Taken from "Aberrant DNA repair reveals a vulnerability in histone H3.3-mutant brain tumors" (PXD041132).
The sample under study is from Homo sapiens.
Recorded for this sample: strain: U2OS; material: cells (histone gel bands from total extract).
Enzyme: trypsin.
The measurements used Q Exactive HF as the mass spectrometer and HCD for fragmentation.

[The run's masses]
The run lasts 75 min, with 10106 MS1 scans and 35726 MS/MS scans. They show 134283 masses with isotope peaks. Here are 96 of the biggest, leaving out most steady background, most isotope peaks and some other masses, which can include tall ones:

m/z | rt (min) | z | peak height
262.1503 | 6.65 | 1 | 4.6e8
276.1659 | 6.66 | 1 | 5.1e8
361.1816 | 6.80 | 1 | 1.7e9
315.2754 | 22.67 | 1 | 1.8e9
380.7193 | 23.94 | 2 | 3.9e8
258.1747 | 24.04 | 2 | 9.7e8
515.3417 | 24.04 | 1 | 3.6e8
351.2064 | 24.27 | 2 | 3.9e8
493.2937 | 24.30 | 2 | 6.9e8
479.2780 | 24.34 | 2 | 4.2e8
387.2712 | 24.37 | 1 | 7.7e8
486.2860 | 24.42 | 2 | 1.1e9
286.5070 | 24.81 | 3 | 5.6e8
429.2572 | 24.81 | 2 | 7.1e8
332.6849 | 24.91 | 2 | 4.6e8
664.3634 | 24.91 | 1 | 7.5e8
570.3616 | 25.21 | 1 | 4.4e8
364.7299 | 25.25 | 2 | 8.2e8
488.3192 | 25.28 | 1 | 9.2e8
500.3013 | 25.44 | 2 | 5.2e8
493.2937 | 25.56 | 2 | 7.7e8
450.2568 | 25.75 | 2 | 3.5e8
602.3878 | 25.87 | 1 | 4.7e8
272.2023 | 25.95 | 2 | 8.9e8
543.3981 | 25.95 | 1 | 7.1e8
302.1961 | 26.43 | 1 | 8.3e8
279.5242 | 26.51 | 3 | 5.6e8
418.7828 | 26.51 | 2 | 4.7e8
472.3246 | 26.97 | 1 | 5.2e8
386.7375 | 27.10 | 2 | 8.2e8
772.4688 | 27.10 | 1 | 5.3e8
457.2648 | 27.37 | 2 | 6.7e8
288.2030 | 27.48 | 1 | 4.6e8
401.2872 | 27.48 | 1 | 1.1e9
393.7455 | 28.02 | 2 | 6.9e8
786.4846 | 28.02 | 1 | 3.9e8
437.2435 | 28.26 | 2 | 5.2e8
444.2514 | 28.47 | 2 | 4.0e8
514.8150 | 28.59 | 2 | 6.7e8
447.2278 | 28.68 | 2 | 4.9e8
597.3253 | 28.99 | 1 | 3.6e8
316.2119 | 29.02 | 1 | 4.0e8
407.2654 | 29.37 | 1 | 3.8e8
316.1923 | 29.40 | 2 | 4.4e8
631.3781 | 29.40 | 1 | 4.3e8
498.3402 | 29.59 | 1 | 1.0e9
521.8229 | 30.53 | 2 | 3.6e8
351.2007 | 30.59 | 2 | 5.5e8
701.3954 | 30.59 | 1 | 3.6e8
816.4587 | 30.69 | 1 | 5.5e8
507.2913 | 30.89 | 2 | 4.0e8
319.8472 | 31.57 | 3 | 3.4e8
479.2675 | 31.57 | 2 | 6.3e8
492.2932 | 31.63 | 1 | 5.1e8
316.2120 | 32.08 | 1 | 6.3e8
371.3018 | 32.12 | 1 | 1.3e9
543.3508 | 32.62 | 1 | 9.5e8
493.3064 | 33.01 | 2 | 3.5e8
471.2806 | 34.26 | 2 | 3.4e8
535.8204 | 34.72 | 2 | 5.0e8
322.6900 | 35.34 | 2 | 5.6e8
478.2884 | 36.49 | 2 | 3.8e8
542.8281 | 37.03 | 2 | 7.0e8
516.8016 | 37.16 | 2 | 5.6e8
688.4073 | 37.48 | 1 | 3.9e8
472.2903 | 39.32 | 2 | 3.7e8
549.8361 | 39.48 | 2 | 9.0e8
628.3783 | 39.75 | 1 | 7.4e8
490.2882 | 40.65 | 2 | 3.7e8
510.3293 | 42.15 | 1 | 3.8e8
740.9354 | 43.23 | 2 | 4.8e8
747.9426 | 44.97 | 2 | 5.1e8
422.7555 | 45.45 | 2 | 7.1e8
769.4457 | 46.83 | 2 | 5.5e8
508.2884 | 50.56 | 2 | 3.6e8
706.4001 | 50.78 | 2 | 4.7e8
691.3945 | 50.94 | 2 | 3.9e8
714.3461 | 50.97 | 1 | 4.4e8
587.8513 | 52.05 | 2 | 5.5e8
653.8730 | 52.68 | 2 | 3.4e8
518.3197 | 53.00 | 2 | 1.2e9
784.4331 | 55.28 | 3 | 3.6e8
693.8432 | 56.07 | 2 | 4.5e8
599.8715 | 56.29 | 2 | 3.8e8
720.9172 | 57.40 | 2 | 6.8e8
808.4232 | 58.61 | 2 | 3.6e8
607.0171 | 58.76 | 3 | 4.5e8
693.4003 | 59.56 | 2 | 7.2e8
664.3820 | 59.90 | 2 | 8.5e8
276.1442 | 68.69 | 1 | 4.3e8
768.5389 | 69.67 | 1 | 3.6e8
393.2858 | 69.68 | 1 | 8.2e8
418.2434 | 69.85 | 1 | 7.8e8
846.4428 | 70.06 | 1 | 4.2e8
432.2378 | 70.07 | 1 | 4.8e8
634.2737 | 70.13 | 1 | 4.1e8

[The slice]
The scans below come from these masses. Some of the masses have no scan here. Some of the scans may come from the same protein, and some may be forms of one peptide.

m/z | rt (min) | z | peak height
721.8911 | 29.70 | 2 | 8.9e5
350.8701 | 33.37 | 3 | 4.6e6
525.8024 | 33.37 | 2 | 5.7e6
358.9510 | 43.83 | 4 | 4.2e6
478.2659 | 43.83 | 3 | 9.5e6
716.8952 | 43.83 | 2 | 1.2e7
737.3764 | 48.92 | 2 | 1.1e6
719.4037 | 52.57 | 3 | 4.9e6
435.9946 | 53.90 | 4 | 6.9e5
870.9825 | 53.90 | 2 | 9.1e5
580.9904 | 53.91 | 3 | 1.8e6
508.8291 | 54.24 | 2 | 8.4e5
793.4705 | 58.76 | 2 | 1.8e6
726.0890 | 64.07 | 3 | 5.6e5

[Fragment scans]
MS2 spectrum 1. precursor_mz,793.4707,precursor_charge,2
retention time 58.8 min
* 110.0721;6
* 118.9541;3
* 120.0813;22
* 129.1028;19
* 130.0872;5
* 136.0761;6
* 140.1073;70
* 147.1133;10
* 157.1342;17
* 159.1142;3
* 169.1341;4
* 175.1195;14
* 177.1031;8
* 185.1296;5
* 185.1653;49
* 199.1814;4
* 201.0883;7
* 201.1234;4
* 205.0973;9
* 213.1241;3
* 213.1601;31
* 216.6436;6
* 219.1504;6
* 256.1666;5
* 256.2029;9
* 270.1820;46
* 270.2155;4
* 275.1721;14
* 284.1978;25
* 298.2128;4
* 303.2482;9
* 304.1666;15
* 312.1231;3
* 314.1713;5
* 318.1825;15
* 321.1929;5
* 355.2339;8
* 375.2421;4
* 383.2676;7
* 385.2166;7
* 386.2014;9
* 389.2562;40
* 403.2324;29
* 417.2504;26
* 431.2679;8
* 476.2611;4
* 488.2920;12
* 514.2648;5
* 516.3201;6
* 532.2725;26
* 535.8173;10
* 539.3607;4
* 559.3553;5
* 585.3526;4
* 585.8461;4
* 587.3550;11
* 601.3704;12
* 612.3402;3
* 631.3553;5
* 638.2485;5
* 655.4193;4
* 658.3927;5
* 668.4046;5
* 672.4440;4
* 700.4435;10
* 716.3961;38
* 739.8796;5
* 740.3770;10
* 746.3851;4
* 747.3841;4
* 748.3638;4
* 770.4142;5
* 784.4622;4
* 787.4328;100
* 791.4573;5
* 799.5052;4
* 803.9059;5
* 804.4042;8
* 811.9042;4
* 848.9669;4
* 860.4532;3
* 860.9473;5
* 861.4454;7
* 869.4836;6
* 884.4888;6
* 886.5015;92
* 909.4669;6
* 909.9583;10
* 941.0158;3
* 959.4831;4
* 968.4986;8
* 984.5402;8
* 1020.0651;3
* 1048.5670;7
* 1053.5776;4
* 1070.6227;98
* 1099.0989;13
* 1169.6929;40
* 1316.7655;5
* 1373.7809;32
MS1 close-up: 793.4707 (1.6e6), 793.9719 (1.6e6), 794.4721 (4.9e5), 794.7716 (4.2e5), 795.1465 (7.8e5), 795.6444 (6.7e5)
Marked peaks: 147.1133 -> y1 +K, 275.1721 -> y3 +GA, 403.2324 -> y4 +Q, 532.2725 -> y5 +E, 716.3961 -> y6 +K[Propionyl], 787.4328 -> y7 +A, 886.5015 -> y8 +V, 1070.6227 -> y9 +K[Propionyl], 535.8173 -> y9²⁺, 1169.6929 -> y10 +V, 585.3526 -> y10²⁺, 1316.7655 -> y11 +F, 1373.7809 -> y12 +G, 213.1601 -> b2 +VL, 270.1820 -> b3 +G, 417.2504 -> b4 +F, 516.3201 -> b5 +V, 700.4435 -> b6 +K[Propionyl], 799.5052 -> b7 +V, 129.1028 -> y1-H2O, 130.0872 -> y1-NH3, 201.1234 -> y2-NH3, 386.2014 -> y4-NH3, 514.2648 -> y5-H2O, 385.2166 -> y7-H2O²⁺, 869.4836 -> y8-NH3, 185.1653 -> a2, 389.2562 -> a4, 672.4440 -> a6, 784.4622 -> parent-H2O²⁺, 177.1031 -> internal-GF-CO, 205.0973 -> internal-GF, 256.1666 -> internal-AK[Propionyl], 256.2029 -> internal-VK[Propionyl]-CO, 284.1978 -> internal-VK[Propionyl], 304.1666 -> internal-GFV, 314.1713 -> internal-K[Propionyl]E, 318.1825 -> internal-LGF, 355.2339 -> internal-K[Propionyl]VA, 383.2676 -> internal-VK[Propionyl]V, 431.2679 -> internal-FVK[Propionyl], 488.2920 -> internal-GFVK[Propionyl], 539.3607 -> internal-K[Propionyl]VAK[Propionyl], 120.0813 -> immonium F
Assignment: VLGFVK[Propionyl]VAK[Propionyl]EQGAK, 0.90
From: 4-trimethylaminobutyraldehyde dehydrogenase (ALDH9A1, P49189)

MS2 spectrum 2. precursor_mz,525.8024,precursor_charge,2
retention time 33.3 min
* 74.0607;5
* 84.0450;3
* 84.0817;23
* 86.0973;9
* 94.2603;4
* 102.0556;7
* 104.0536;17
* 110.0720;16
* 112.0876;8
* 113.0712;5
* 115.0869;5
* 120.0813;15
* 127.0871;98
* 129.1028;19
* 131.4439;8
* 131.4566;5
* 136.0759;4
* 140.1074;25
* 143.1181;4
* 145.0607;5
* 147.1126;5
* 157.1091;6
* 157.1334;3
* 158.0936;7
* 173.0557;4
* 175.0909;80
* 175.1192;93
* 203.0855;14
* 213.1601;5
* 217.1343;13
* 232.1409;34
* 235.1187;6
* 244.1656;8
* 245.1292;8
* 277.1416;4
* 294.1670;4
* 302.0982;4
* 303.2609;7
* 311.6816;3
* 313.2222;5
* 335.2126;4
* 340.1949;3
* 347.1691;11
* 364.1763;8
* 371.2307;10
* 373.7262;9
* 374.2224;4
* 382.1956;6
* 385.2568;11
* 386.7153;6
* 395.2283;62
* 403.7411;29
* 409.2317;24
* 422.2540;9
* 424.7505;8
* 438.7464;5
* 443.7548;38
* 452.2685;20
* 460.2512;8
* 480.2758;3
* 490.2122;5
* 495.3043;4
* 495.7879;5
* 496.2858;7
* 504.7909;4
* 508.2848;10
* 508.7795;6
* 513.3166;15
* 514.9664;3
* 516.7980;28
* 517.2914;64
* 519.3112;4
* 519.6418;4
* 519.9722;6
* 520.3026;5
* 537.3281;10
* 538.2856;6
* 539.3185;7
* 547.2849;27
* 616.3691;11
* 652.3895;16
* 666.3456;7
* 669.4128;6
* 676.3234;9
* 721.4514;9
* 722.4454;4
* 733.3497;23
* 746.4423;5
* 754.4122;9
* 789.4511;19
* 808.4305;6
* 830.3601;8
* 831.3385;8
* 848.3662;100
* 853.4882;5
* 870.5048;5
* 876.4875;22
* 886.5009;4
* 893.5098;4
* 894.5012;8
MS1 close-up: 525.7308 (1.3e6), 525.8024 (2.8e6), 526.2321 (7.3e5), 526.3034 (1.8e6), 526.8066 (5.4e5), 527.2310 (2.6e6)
Marked peaks: 175.1192 -> y1 +R, 385.2568 -> y3 +PL, 513.3166 -> y4 +Q, 669.4128 -> y5 +R, 335.2126 -> y5²⁺, 403.7411 -> y6²⁺ +H, 452.2685 -> y7²⁺ +P, 245.1292 -> b2 +FP, 538.2856 -> b4 +HR, 666.3456 -> b5 +Q, 876.4875 -> b7 +PL, 438.7464 -> b7²⁺, 157.1091 -> y1-H2O, 158.0936 -> y1-NH3, 495.3043 -> y4-H2O, 496.2858 -> y4-NH3, 652.3895 -> y5-NH3, 789.4511 -> y6-NH3, 395.2283 -> y6-NH3²⁺, 886.5009 -> y7-NH3, 443.7548 -> y7-NH3²⁺, 364.1763 -> b3-H2O, 217.1343 -> a2, 516.7980 -> parent-H2O²⁺, 517.2914 -> parent-NH3²⁺, 84.0450 -> immonium Q-NH3, 86.0973 -> immonium L/I, 110.0720 -> immonium H, 112.0876 -> immonium R-NH3, 120.0813 -> immonium F
Assignment: FPHRQPLR, 0.99
From: Large ribosomal subunit protein mL38 (MRPL38, Q96DV4)
Further peaks fit a co-eluting peptide: AMNGESLDGR, charge 2, m/z 525.24; its peaks: 203.0855 -> b2, 232.1409 -> y2, 347.1691 -> y3, 460.2512 -> y4, 547.2849 -> y5, 676.3234 -> y6, 733.3497 -> y7

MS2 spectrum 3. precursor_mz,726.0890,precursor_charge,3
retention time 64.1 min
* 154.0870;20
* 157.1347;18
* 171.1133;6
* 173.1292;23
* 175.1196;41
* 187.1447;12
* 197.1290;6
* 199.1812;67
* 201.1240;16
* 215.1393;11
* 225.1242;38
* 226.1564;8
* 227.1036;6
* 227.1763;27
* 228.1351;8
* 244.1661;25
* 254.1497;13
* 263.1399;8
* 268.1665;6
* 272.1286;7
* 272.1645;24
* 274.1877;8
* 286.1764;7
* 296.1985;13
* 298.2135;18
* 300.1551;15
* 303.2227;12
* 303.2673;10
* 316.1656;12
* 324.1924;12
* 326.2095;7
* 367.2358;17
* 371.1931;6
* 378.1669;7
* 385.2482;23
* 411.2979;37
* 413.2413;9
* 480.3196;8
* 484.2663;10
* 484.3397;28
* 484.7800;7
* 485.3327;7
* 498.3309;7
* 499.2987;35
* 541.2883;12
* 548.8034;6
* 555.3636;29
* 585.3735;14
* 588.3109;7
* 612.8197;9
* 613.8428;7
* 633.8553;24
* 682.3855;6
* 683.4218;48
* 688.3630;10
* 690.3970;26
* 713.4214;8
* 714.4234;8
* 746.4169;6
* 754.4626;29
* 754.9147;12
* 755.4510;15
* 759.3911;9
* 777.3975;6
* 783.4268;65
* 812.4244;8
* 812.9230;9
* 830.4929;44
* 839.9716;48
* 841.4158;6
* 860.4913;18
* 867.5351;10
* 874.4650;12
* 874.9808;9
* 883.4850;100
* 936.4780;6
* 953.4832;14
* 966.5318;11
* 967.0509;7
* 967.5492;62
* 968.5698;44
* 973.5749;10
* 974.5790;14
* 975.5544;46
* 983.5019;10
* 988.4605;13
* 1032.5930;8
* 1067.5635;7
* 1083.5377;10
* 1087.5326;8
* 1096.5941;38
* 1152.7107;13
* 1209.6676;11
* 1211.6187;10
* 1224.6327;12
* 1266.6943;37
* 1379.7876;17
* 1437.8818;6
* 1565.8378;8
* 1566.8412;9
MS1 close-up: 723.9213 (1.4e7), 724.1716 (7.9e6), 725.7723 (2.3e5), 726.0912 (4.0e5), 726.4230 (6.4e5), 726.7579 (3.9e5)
Marked peaks: 175.1196 -> y1 +R, 274.1877 -> y2 +V, 555.3636 -> y5 +APL, 683.4218 -> y6 +Q, 830.4929 -> y7 +F, 967.5492 -> y8 +H, 1096.5941 -> y9 +E, 548.8034 -> y9²⁺, 1209.6676 -> y10 +L, 1266.6943 -> y11 +G, 633.8553 -> y11²⁺, 1379.7876 -> y12 +L, 690.3970 -> y12²⁺, 754.9147 -> y13²⁺ +E, 1565.8378 -> y14 +G, 783.4268 -> y14²⁺, 839.9716 -> y15²⁺ +L, 883.4850 -> y16²⁺ +S, 975.5544 -> y17²⁺ +K[Propionyl], 227.1763 -> b2 +IL, 411.2979 -> b3 +K[Propionyl], 498.3309 -> b4 +S, 874.9808 -> y16-NH3²⁺, 966.5318 -> y17-H2O²⁺, 480.3196 -> b4-H2O, 326.2095 -> b6-NH3²⁺, 199.1812 -> a2, 171.1133 -> internal-LG, 173.1292 -> internal-SL-CO, 201.1240 -> internal-SL, 298.2135 -> internal-LK[Propionyl], 300.1551 -> internal-LGE, 367.2358 -> internal-LK[Propionyl]S-H2O, 385.2482 -> internal-LK[Propionyl]S, 413.2413 -> internal-LGEL, 1566.8412 -> y14 iso1
Assignment: ILK[Propionyl]SLGELGLEHFQAPLVR, 0.90
From: Opioid growth factor receptor (OGFR, Q9NZT2)

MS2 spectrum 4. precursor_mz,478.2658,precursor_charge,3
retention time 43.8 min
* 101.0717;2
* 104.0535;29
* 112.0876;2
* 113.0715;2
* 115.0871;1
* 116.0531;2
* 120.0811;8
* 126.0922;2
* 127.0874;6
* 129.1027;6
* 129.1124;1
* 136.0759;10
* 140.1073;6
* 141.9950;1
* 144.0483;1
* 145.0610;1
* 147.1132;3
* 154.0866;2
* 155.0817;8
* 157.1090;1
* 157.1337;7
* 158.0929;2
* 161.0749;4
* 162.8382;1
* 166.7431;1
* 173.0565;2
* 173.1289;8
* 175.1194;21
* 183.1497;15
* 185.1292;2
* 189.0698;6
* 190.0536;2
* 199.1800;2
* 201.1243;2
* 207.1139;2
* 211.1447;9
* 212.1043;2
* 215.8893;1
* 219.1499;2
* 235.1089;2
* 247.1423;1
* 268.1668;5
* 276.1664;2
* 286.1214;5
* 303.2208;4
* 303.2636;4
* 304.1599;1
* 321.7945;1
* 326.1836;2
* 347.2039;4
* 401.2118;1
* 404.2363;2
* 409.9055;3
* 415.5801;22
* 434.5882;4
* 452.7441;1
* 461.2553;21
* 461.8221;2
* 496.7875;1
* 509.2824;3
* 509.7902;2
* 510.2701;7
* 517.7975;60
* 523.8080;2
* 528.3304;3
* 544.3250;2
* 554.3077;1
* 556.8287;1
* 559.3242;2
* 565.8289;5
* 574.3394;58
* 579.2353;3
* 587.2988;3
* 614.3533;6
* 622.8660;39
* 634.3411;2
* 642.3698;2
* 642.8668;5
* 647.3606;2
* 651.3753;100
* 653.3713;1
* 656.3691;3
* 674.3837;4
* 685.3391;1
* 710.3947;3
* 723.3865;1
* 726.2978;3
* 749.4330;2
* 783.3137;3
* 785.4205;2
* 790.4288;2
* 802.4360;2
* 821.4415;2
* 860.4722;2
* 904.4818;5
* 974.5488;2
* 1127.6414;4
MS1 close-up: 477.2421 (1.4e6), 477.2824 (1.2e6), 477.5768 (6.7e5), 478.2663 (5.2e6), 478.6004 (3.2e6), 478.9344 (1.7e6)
Marked peaks: 175.1194 -> y1 +R, 304.1599 -> y2 +E, 554.3077 -> y4 +HL, 326.1836 -> y5²⁺ +P, 404.2363 -> y6²⁺ +R, 461.2553 -> y7²⁺ +N, 517.7975 -> y8²⁺ +I, 574.3394 -> y9²⁺ +L, 622.8660 -> y10²⁺ +P, 415.5801 -> y10³⁺, 651.3753 -> y11²⁺ +G, 434.5882 -> y11³⁺, 189.0698 -> b2 +MG, 286.1214 -> b3 +P, 157.1090 -> y1-H2O, 158.0929 -> y1-NH3, 790.4288 -> y6-NH3, 904.4818 -> y7-NH3, 452.7441 -> y7-NH3²⁺, 509.2824 -> y8-NH3²⁺, 565.8289 -> y9-NH3²⁺, 614.3533 -> y10-NH3²⁺, 642.3698 -> y11-H2O²⁺, 642.8668 -> y11-NH3²⁺, 161.0749 -> a2, 127.0874 -> internal-GP-CO, 155.0817 -> internal-GP, 183.1497 -> internal-PL-CO, 211.1447 -> internal-PL, 268.1668 -> internal-GPL, 104.0535 -> immonium M, 112.0876 -> immonium R-NH3, 129.1124 -> immonium R
Assignment: MGPLINRPHLER, 0.99
From: 4-trimethylaminobutyraldehyde dehydrogenase (ALDH9A1, P49189)

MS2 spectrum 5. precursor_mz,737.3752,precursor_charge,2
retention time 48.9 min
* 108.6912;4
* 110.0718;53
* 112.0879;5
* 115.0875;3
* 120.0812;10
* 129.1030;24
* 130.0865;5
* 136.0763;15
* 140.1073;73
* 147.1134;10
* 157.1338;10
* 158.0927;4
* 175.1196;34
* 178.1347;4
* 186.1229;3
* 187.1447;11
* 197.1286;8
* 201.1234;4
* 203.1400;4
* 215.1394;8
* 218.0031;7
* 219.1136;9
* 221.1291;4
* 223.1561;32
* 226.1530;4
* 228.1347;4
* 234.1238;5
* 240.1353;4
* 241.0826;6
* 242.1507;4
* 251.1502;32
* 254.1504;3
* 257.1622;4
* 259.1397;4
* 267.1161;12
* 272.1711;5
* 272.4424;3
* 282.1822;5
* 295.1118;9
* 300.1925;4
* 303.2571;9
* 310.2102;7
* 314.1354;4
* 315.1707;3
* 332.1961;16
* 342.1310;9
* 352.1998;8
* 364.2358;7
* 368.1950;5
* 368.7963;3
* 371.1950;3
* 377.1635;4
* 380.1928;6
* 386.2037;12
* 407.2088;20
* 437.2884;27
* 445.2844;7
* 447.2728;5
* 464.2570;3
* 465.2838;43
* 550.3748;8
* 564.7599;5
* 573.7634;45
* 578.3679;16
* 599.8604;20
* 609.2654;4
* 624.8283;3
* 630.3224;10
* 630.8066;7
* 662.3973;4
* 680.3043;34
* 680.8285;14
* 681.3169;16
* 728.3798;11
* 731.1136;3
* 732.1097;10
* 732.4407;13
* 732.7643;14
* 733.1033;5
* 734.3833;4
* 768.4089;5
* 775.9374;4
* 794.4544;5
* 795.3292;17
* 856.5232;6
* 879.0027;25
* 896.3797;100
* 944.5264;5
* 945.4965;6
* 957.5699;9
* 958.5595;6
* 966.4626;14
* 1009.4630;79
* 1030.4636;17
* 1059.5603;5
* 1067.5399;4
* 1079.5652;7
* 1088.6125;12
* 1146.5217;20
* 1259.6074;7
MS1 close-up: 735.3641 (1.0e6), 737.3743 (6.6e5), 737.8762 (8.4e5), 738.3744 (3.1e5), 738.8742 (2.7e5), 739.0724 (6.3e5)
Marked peaks: 175.1196 -> y1 +R, 407.2088 -> y3 +MT, 609.2654 -> y5 +SD, 680.3043 -> y6 +A, 795.3292 -> y7 +D, 896.3797 -> y8 +T, 1009.4630 -> y9 +I, 1146.5217 -> y10 +H, 573.7634 -> y10²⁺, 1259.6074 -> y11 +L, 680.8285 -> y12²⁺ +T, 215.1394 -> b2 +IT, 465.2838 -> b4 +LH, 578.3679 -> b5 +I, 1067.5399 -> b10, 158.0927 -> y1-NH3, 259.1397 -> y2-NH3, 564.7599 -> y10-H2O²⁺, 197.1286 -> b2-H2O, 310.2102 -> b3-H2O, 447.2728 -> b4-H2O, 187.1447 -> a2, 437.2884 -> a4, 550.3748 -> a5, 223.1561 -> internal-LH-CO, 251.1502 -> internal-LH, 352.1998 -> internal-TLH, 364.2358 -> internal-LHI, 110.0718 -> immonium H, 112.0879 -> immonium R-NH3
Assignment: ITLHITDASDMTR, 0.99
From: Zinc finger protein ZPR1 (ZPR1, O75312)

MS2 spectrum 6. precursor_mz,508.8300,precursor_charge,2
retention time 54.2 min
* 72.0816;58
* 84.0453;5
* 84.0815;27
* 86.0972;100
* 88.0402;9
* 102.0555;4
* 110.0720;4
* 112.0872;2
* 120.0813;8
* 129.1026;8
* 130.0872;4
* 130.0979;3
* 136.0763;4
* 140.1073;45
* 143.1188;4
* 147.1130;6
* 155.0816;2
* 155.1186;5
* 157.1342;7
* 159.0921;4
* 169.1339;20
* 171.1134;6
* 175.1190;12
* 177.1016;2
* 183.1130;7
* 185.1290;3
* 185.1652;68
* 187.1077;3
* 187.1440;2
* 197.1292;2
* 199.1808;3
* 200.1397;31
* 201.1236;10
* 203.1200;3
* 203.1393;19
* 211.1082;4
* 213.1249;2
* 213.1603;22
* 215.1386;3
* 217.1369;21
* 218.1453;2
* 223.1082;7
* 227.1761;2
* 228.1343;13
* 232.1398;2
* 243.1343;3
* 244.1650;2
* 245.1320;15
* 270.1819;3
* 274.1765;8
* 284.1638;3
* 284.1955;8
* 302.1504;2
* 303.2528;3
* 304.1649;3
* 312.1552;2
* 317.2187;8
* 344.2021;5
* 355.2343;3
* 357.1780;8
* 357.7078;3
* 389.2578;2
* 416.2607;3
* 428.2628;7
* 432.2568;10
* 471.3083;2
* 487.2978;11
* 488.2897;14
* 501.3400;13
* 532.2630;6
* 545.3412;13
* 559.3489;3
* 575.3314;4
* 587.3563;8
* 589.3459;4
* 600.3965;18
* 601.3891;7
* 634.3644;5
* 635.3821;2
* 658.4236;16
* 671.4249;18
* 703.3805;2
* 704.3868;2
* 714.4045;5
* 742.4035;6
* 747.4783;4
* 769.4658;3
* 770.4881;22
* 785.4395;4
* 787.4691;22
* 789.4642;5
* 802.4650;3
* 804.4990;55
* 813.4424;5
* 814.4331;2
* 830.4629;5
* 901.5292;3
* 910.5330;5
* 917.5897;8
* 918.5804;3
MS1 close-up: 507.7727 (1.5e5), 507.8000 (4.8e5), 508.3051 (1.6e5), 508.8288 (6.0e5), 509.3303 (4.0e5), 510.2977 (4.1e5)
Relative to scan 1, the neutral mass is about 569.28 Da lighter. The peaks in common include that scan's b2, b3 and y1. Moved by the same mass: scan 1's y8 to 317.2187 (y3 here), y9 to 501.3400 (y4 here), y11 to 747.4783 (y6 here), y12 to 804.4990 (y7 here).
Marked peaks: 147.1130 -> y1 +K, 317.2187 -> y3 +VA, 501.3400 -> y4 +K[Propionyl], 747.4783 -> y6 +FV, 804.4990 -> y7 +G, 917.5897 -> y8 +L, 213.1603 -> b2 +VL, 270.1819 -> b3 +G, 129.1026 -> y1-H2O, 130.0872 -> y1-NH3, 200.1397 -> y2-H2O, 201.1236 -> y2-NH3, 787.4691 -> y7-NH3, 185.1652 -> a2, 143.1188 -> internal-LG-CO, 171.1134 -> internal-LG, 284.1955 -> internal-VK[Propionyl], 304.1649 -> internal-GFV, 355.2343 -> internal-K[Propionyl]VA, 488.2897 -> internal-GFVK[Propionyl], 72.0816 -> immonium V, 84.0815 -> immonium K-NH3, 86.0972 -> immonium L/I, 120.0813 -> immonium F
Assignment: VLGFVK[Propionyl]VAK, 0.90
From: 4-trimethylaminobutyraldehyde dehydrogenase (ALDH9A1, P49189)

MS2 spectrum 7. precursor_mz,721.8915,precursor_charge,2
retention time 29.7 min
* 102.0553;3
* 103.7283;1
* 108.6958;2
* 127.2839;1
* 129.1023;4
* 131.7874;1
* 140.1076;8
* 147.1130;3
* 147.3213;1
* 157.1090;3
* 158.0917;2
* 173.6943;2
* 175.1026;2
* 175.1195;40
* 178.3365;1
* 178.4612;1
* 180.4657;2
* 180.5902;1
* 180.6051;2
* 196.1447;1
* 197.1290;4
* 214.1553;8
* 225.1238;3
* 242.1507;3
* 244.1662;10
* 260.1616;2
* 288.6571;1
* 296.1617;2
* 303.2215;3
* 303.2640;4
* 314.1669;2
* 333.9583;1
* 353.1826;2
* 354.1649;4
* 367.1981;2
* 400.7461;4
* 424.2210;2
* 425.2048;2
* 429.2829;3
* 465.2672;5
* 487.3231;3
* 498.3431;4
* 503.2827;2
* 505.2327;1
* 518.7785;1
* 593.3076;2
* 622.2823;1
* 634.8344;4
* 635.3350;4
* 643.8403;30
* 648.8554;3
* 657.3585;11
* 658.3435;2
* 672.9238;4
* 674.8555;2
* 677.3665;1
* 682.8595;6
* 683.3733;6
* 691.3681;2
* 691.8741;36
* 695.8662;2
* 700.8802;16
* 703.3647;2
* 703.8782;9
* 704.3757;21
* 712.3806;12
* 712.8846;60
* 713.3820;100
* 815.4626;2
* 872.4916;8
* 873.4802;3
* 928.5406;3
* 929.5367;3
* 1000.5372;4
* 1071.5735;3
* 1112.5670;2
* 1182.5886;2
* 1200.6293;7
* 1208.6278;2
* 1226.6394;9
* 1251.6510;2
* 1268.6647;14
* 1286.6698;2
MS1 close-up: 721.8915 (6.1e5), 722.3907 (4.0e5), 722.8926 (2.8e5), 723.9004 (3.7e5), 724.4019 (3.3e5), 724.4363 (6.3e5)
Marked peaks: 147.1130 -> y1 +K, 244.1662 -> y2 +P, 429.2829 -> y4 +GK, 815.4626 -> y7 +SK[Propionyl]D, 872.4916 -> y8 +G, 1000.5372 -> y9 +Q, 1071.5735 -> y10 +A, 1200.6293 -> y11 +E, 657.3585 -> y12²⁺ +I, 242.1507 -> b2 +QI, 129.1023 -> y1-H2O, 225.1238 -> b2-NH3, 353.1826 -> b3-H2O, 354.1649 -> b3-NH3, 424.2210 -> b4-H2O, 425.2048 -> b4-NH3, 214.1553 -> a2, 712.3806 -> parent-H2O²⁺, 102.0553 -> immonium E, 712.8846 -> parent-H2O²⁺ iso1, 713.3820 -> parent-H2O²⁺ iso2
Assignment: QIEAQGSK[Propionyl]DGKPK as its M+1 isotope, 0.75
From: Peptidyl-prolyl cis-trans isomerase E (PPIE, Q9UNP9), if the peptide is right

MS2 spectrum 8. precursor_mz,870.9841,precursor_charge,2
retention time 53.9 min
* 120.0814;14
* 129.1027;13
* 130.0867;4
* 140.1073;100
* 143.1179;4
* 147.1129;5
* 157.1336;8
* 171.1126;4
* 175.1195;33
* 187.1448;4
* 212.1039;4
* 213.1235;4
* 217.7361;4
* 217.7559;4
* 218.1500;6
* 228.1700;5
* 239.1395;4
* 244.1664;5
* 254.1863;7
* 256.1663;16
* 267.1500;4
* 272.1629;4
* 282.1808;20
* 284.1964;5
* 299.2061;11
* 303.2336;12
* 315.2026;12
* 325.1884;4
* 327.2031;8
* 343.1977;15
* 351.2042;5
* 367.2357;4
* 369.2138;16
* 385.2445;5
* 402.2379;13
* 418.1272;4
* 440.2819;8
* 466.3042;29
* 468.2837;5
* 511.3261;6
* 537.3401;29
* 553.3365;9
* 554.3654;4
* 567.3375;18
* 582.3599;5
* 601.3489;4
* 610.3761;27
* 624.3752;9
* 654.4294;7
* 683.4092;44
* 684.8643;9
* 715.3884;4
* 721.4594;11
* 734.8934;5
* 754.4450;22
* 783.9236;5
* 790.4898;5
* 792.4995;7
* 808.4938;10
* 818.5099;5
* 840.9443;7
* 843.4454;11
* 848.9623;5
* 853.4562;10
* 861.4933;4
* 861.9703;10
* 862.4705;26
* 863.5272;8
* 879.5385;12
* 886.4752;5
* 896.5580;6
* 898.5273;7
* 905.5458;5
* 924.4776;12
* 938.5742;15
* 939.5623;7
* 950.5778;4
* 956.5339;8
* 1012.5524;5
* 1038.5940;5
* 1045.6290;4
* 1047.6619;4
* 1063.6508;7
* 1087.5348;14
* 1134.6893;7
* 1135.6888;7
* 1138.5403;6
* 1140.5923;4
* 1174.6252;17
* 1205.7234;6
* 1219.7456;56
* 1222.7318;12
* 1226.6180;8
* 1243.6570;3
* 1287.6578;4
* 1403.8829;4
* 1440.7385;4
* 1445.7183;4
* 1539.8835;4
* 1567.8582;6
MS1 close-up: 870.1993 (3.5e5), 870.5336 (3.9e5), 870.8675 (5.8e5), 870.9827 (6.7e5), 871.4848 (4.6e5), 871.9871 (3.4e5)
Marked peaks: 175.1195 -> y1 +R, 567.3375 -> y5, 924.4776 -> y8 +PME, 1087.5348 -> y9 +Y, 1243.6570 -> y10 +R, 171.1126 -> b2 +GL, 284.1964 -> b3 +L, 385.2445 -> b4 +T, 654.4294 -> b6 +IR, 1174.6252 -> b10, 684.8643 -> b12²⁺ +HG, 783.9236 -> b14²⁺ +VV, 1226.6180 -> y10-NH3, 1440.7385 -> y12-NH3, 367.2357 -> b4-H2O, 143.1179 -> a2, 861.9703 -> parent-H2O²⁺, 862.4705 -> parent-NH3²⁺
Assignment: GLLTIRYPMEHGVVR, 0.99
From: Beta-centractin (ACTR1B, P42025)

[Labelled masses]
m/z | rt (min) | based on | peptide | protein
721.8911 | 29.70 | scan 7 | QIEAQGSK[Propionyl]DGKPK as its M+1 isotope (uncertain) | PPIE, if the peptide is right
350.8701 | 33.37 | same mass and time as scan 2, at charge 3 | FPHRQPLR | MRPL38
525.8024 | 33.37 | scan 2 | FPHRQPLR | MRPL38
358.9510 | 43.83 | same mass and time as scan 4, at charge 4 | MGPLINRPHLER | ALDH9A1
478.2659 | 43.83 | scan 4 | MGPLINRPHLER | ALDH9A1
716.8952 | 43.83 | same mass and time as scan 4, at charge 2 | MGPLINRPHLER | ALDH9A1
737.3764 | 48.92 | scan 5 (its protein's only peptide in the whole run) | ITLHITDASDMTR | ZPR1 (rests on one peptide)
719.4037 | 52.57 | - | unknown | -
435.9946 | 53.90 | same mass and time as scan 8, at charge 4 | GLLTIRYPMEHGVVR | ACTR1B
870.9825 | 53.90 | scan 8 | GLLTIRYPMEHGVVR | ACTR1B
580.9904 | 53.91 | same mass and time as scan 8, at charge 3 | GLLTIRYPMEHGVVR | ACTR1B
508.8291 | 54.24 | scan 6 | VLGFVK[Propionyl]VAK | ALDH9A1
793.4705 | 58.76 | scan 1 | VLGFVK[Propionyl]VAK[Propionyl]EQGAK | ALDH9A1
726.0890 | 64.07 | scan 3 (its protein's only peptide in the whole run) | ILK[Propionyl]SLGELGLEHFQAPLVR | OGFR (rests on one peptide)

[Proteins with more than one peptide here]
- Scans 1, 4 and 6: 3 peptides of 4-trimethylaminobutyraldehyde dehydrogenase (ALDH9A1, P49189). These scans cover residues 327-352 of its 494 residues.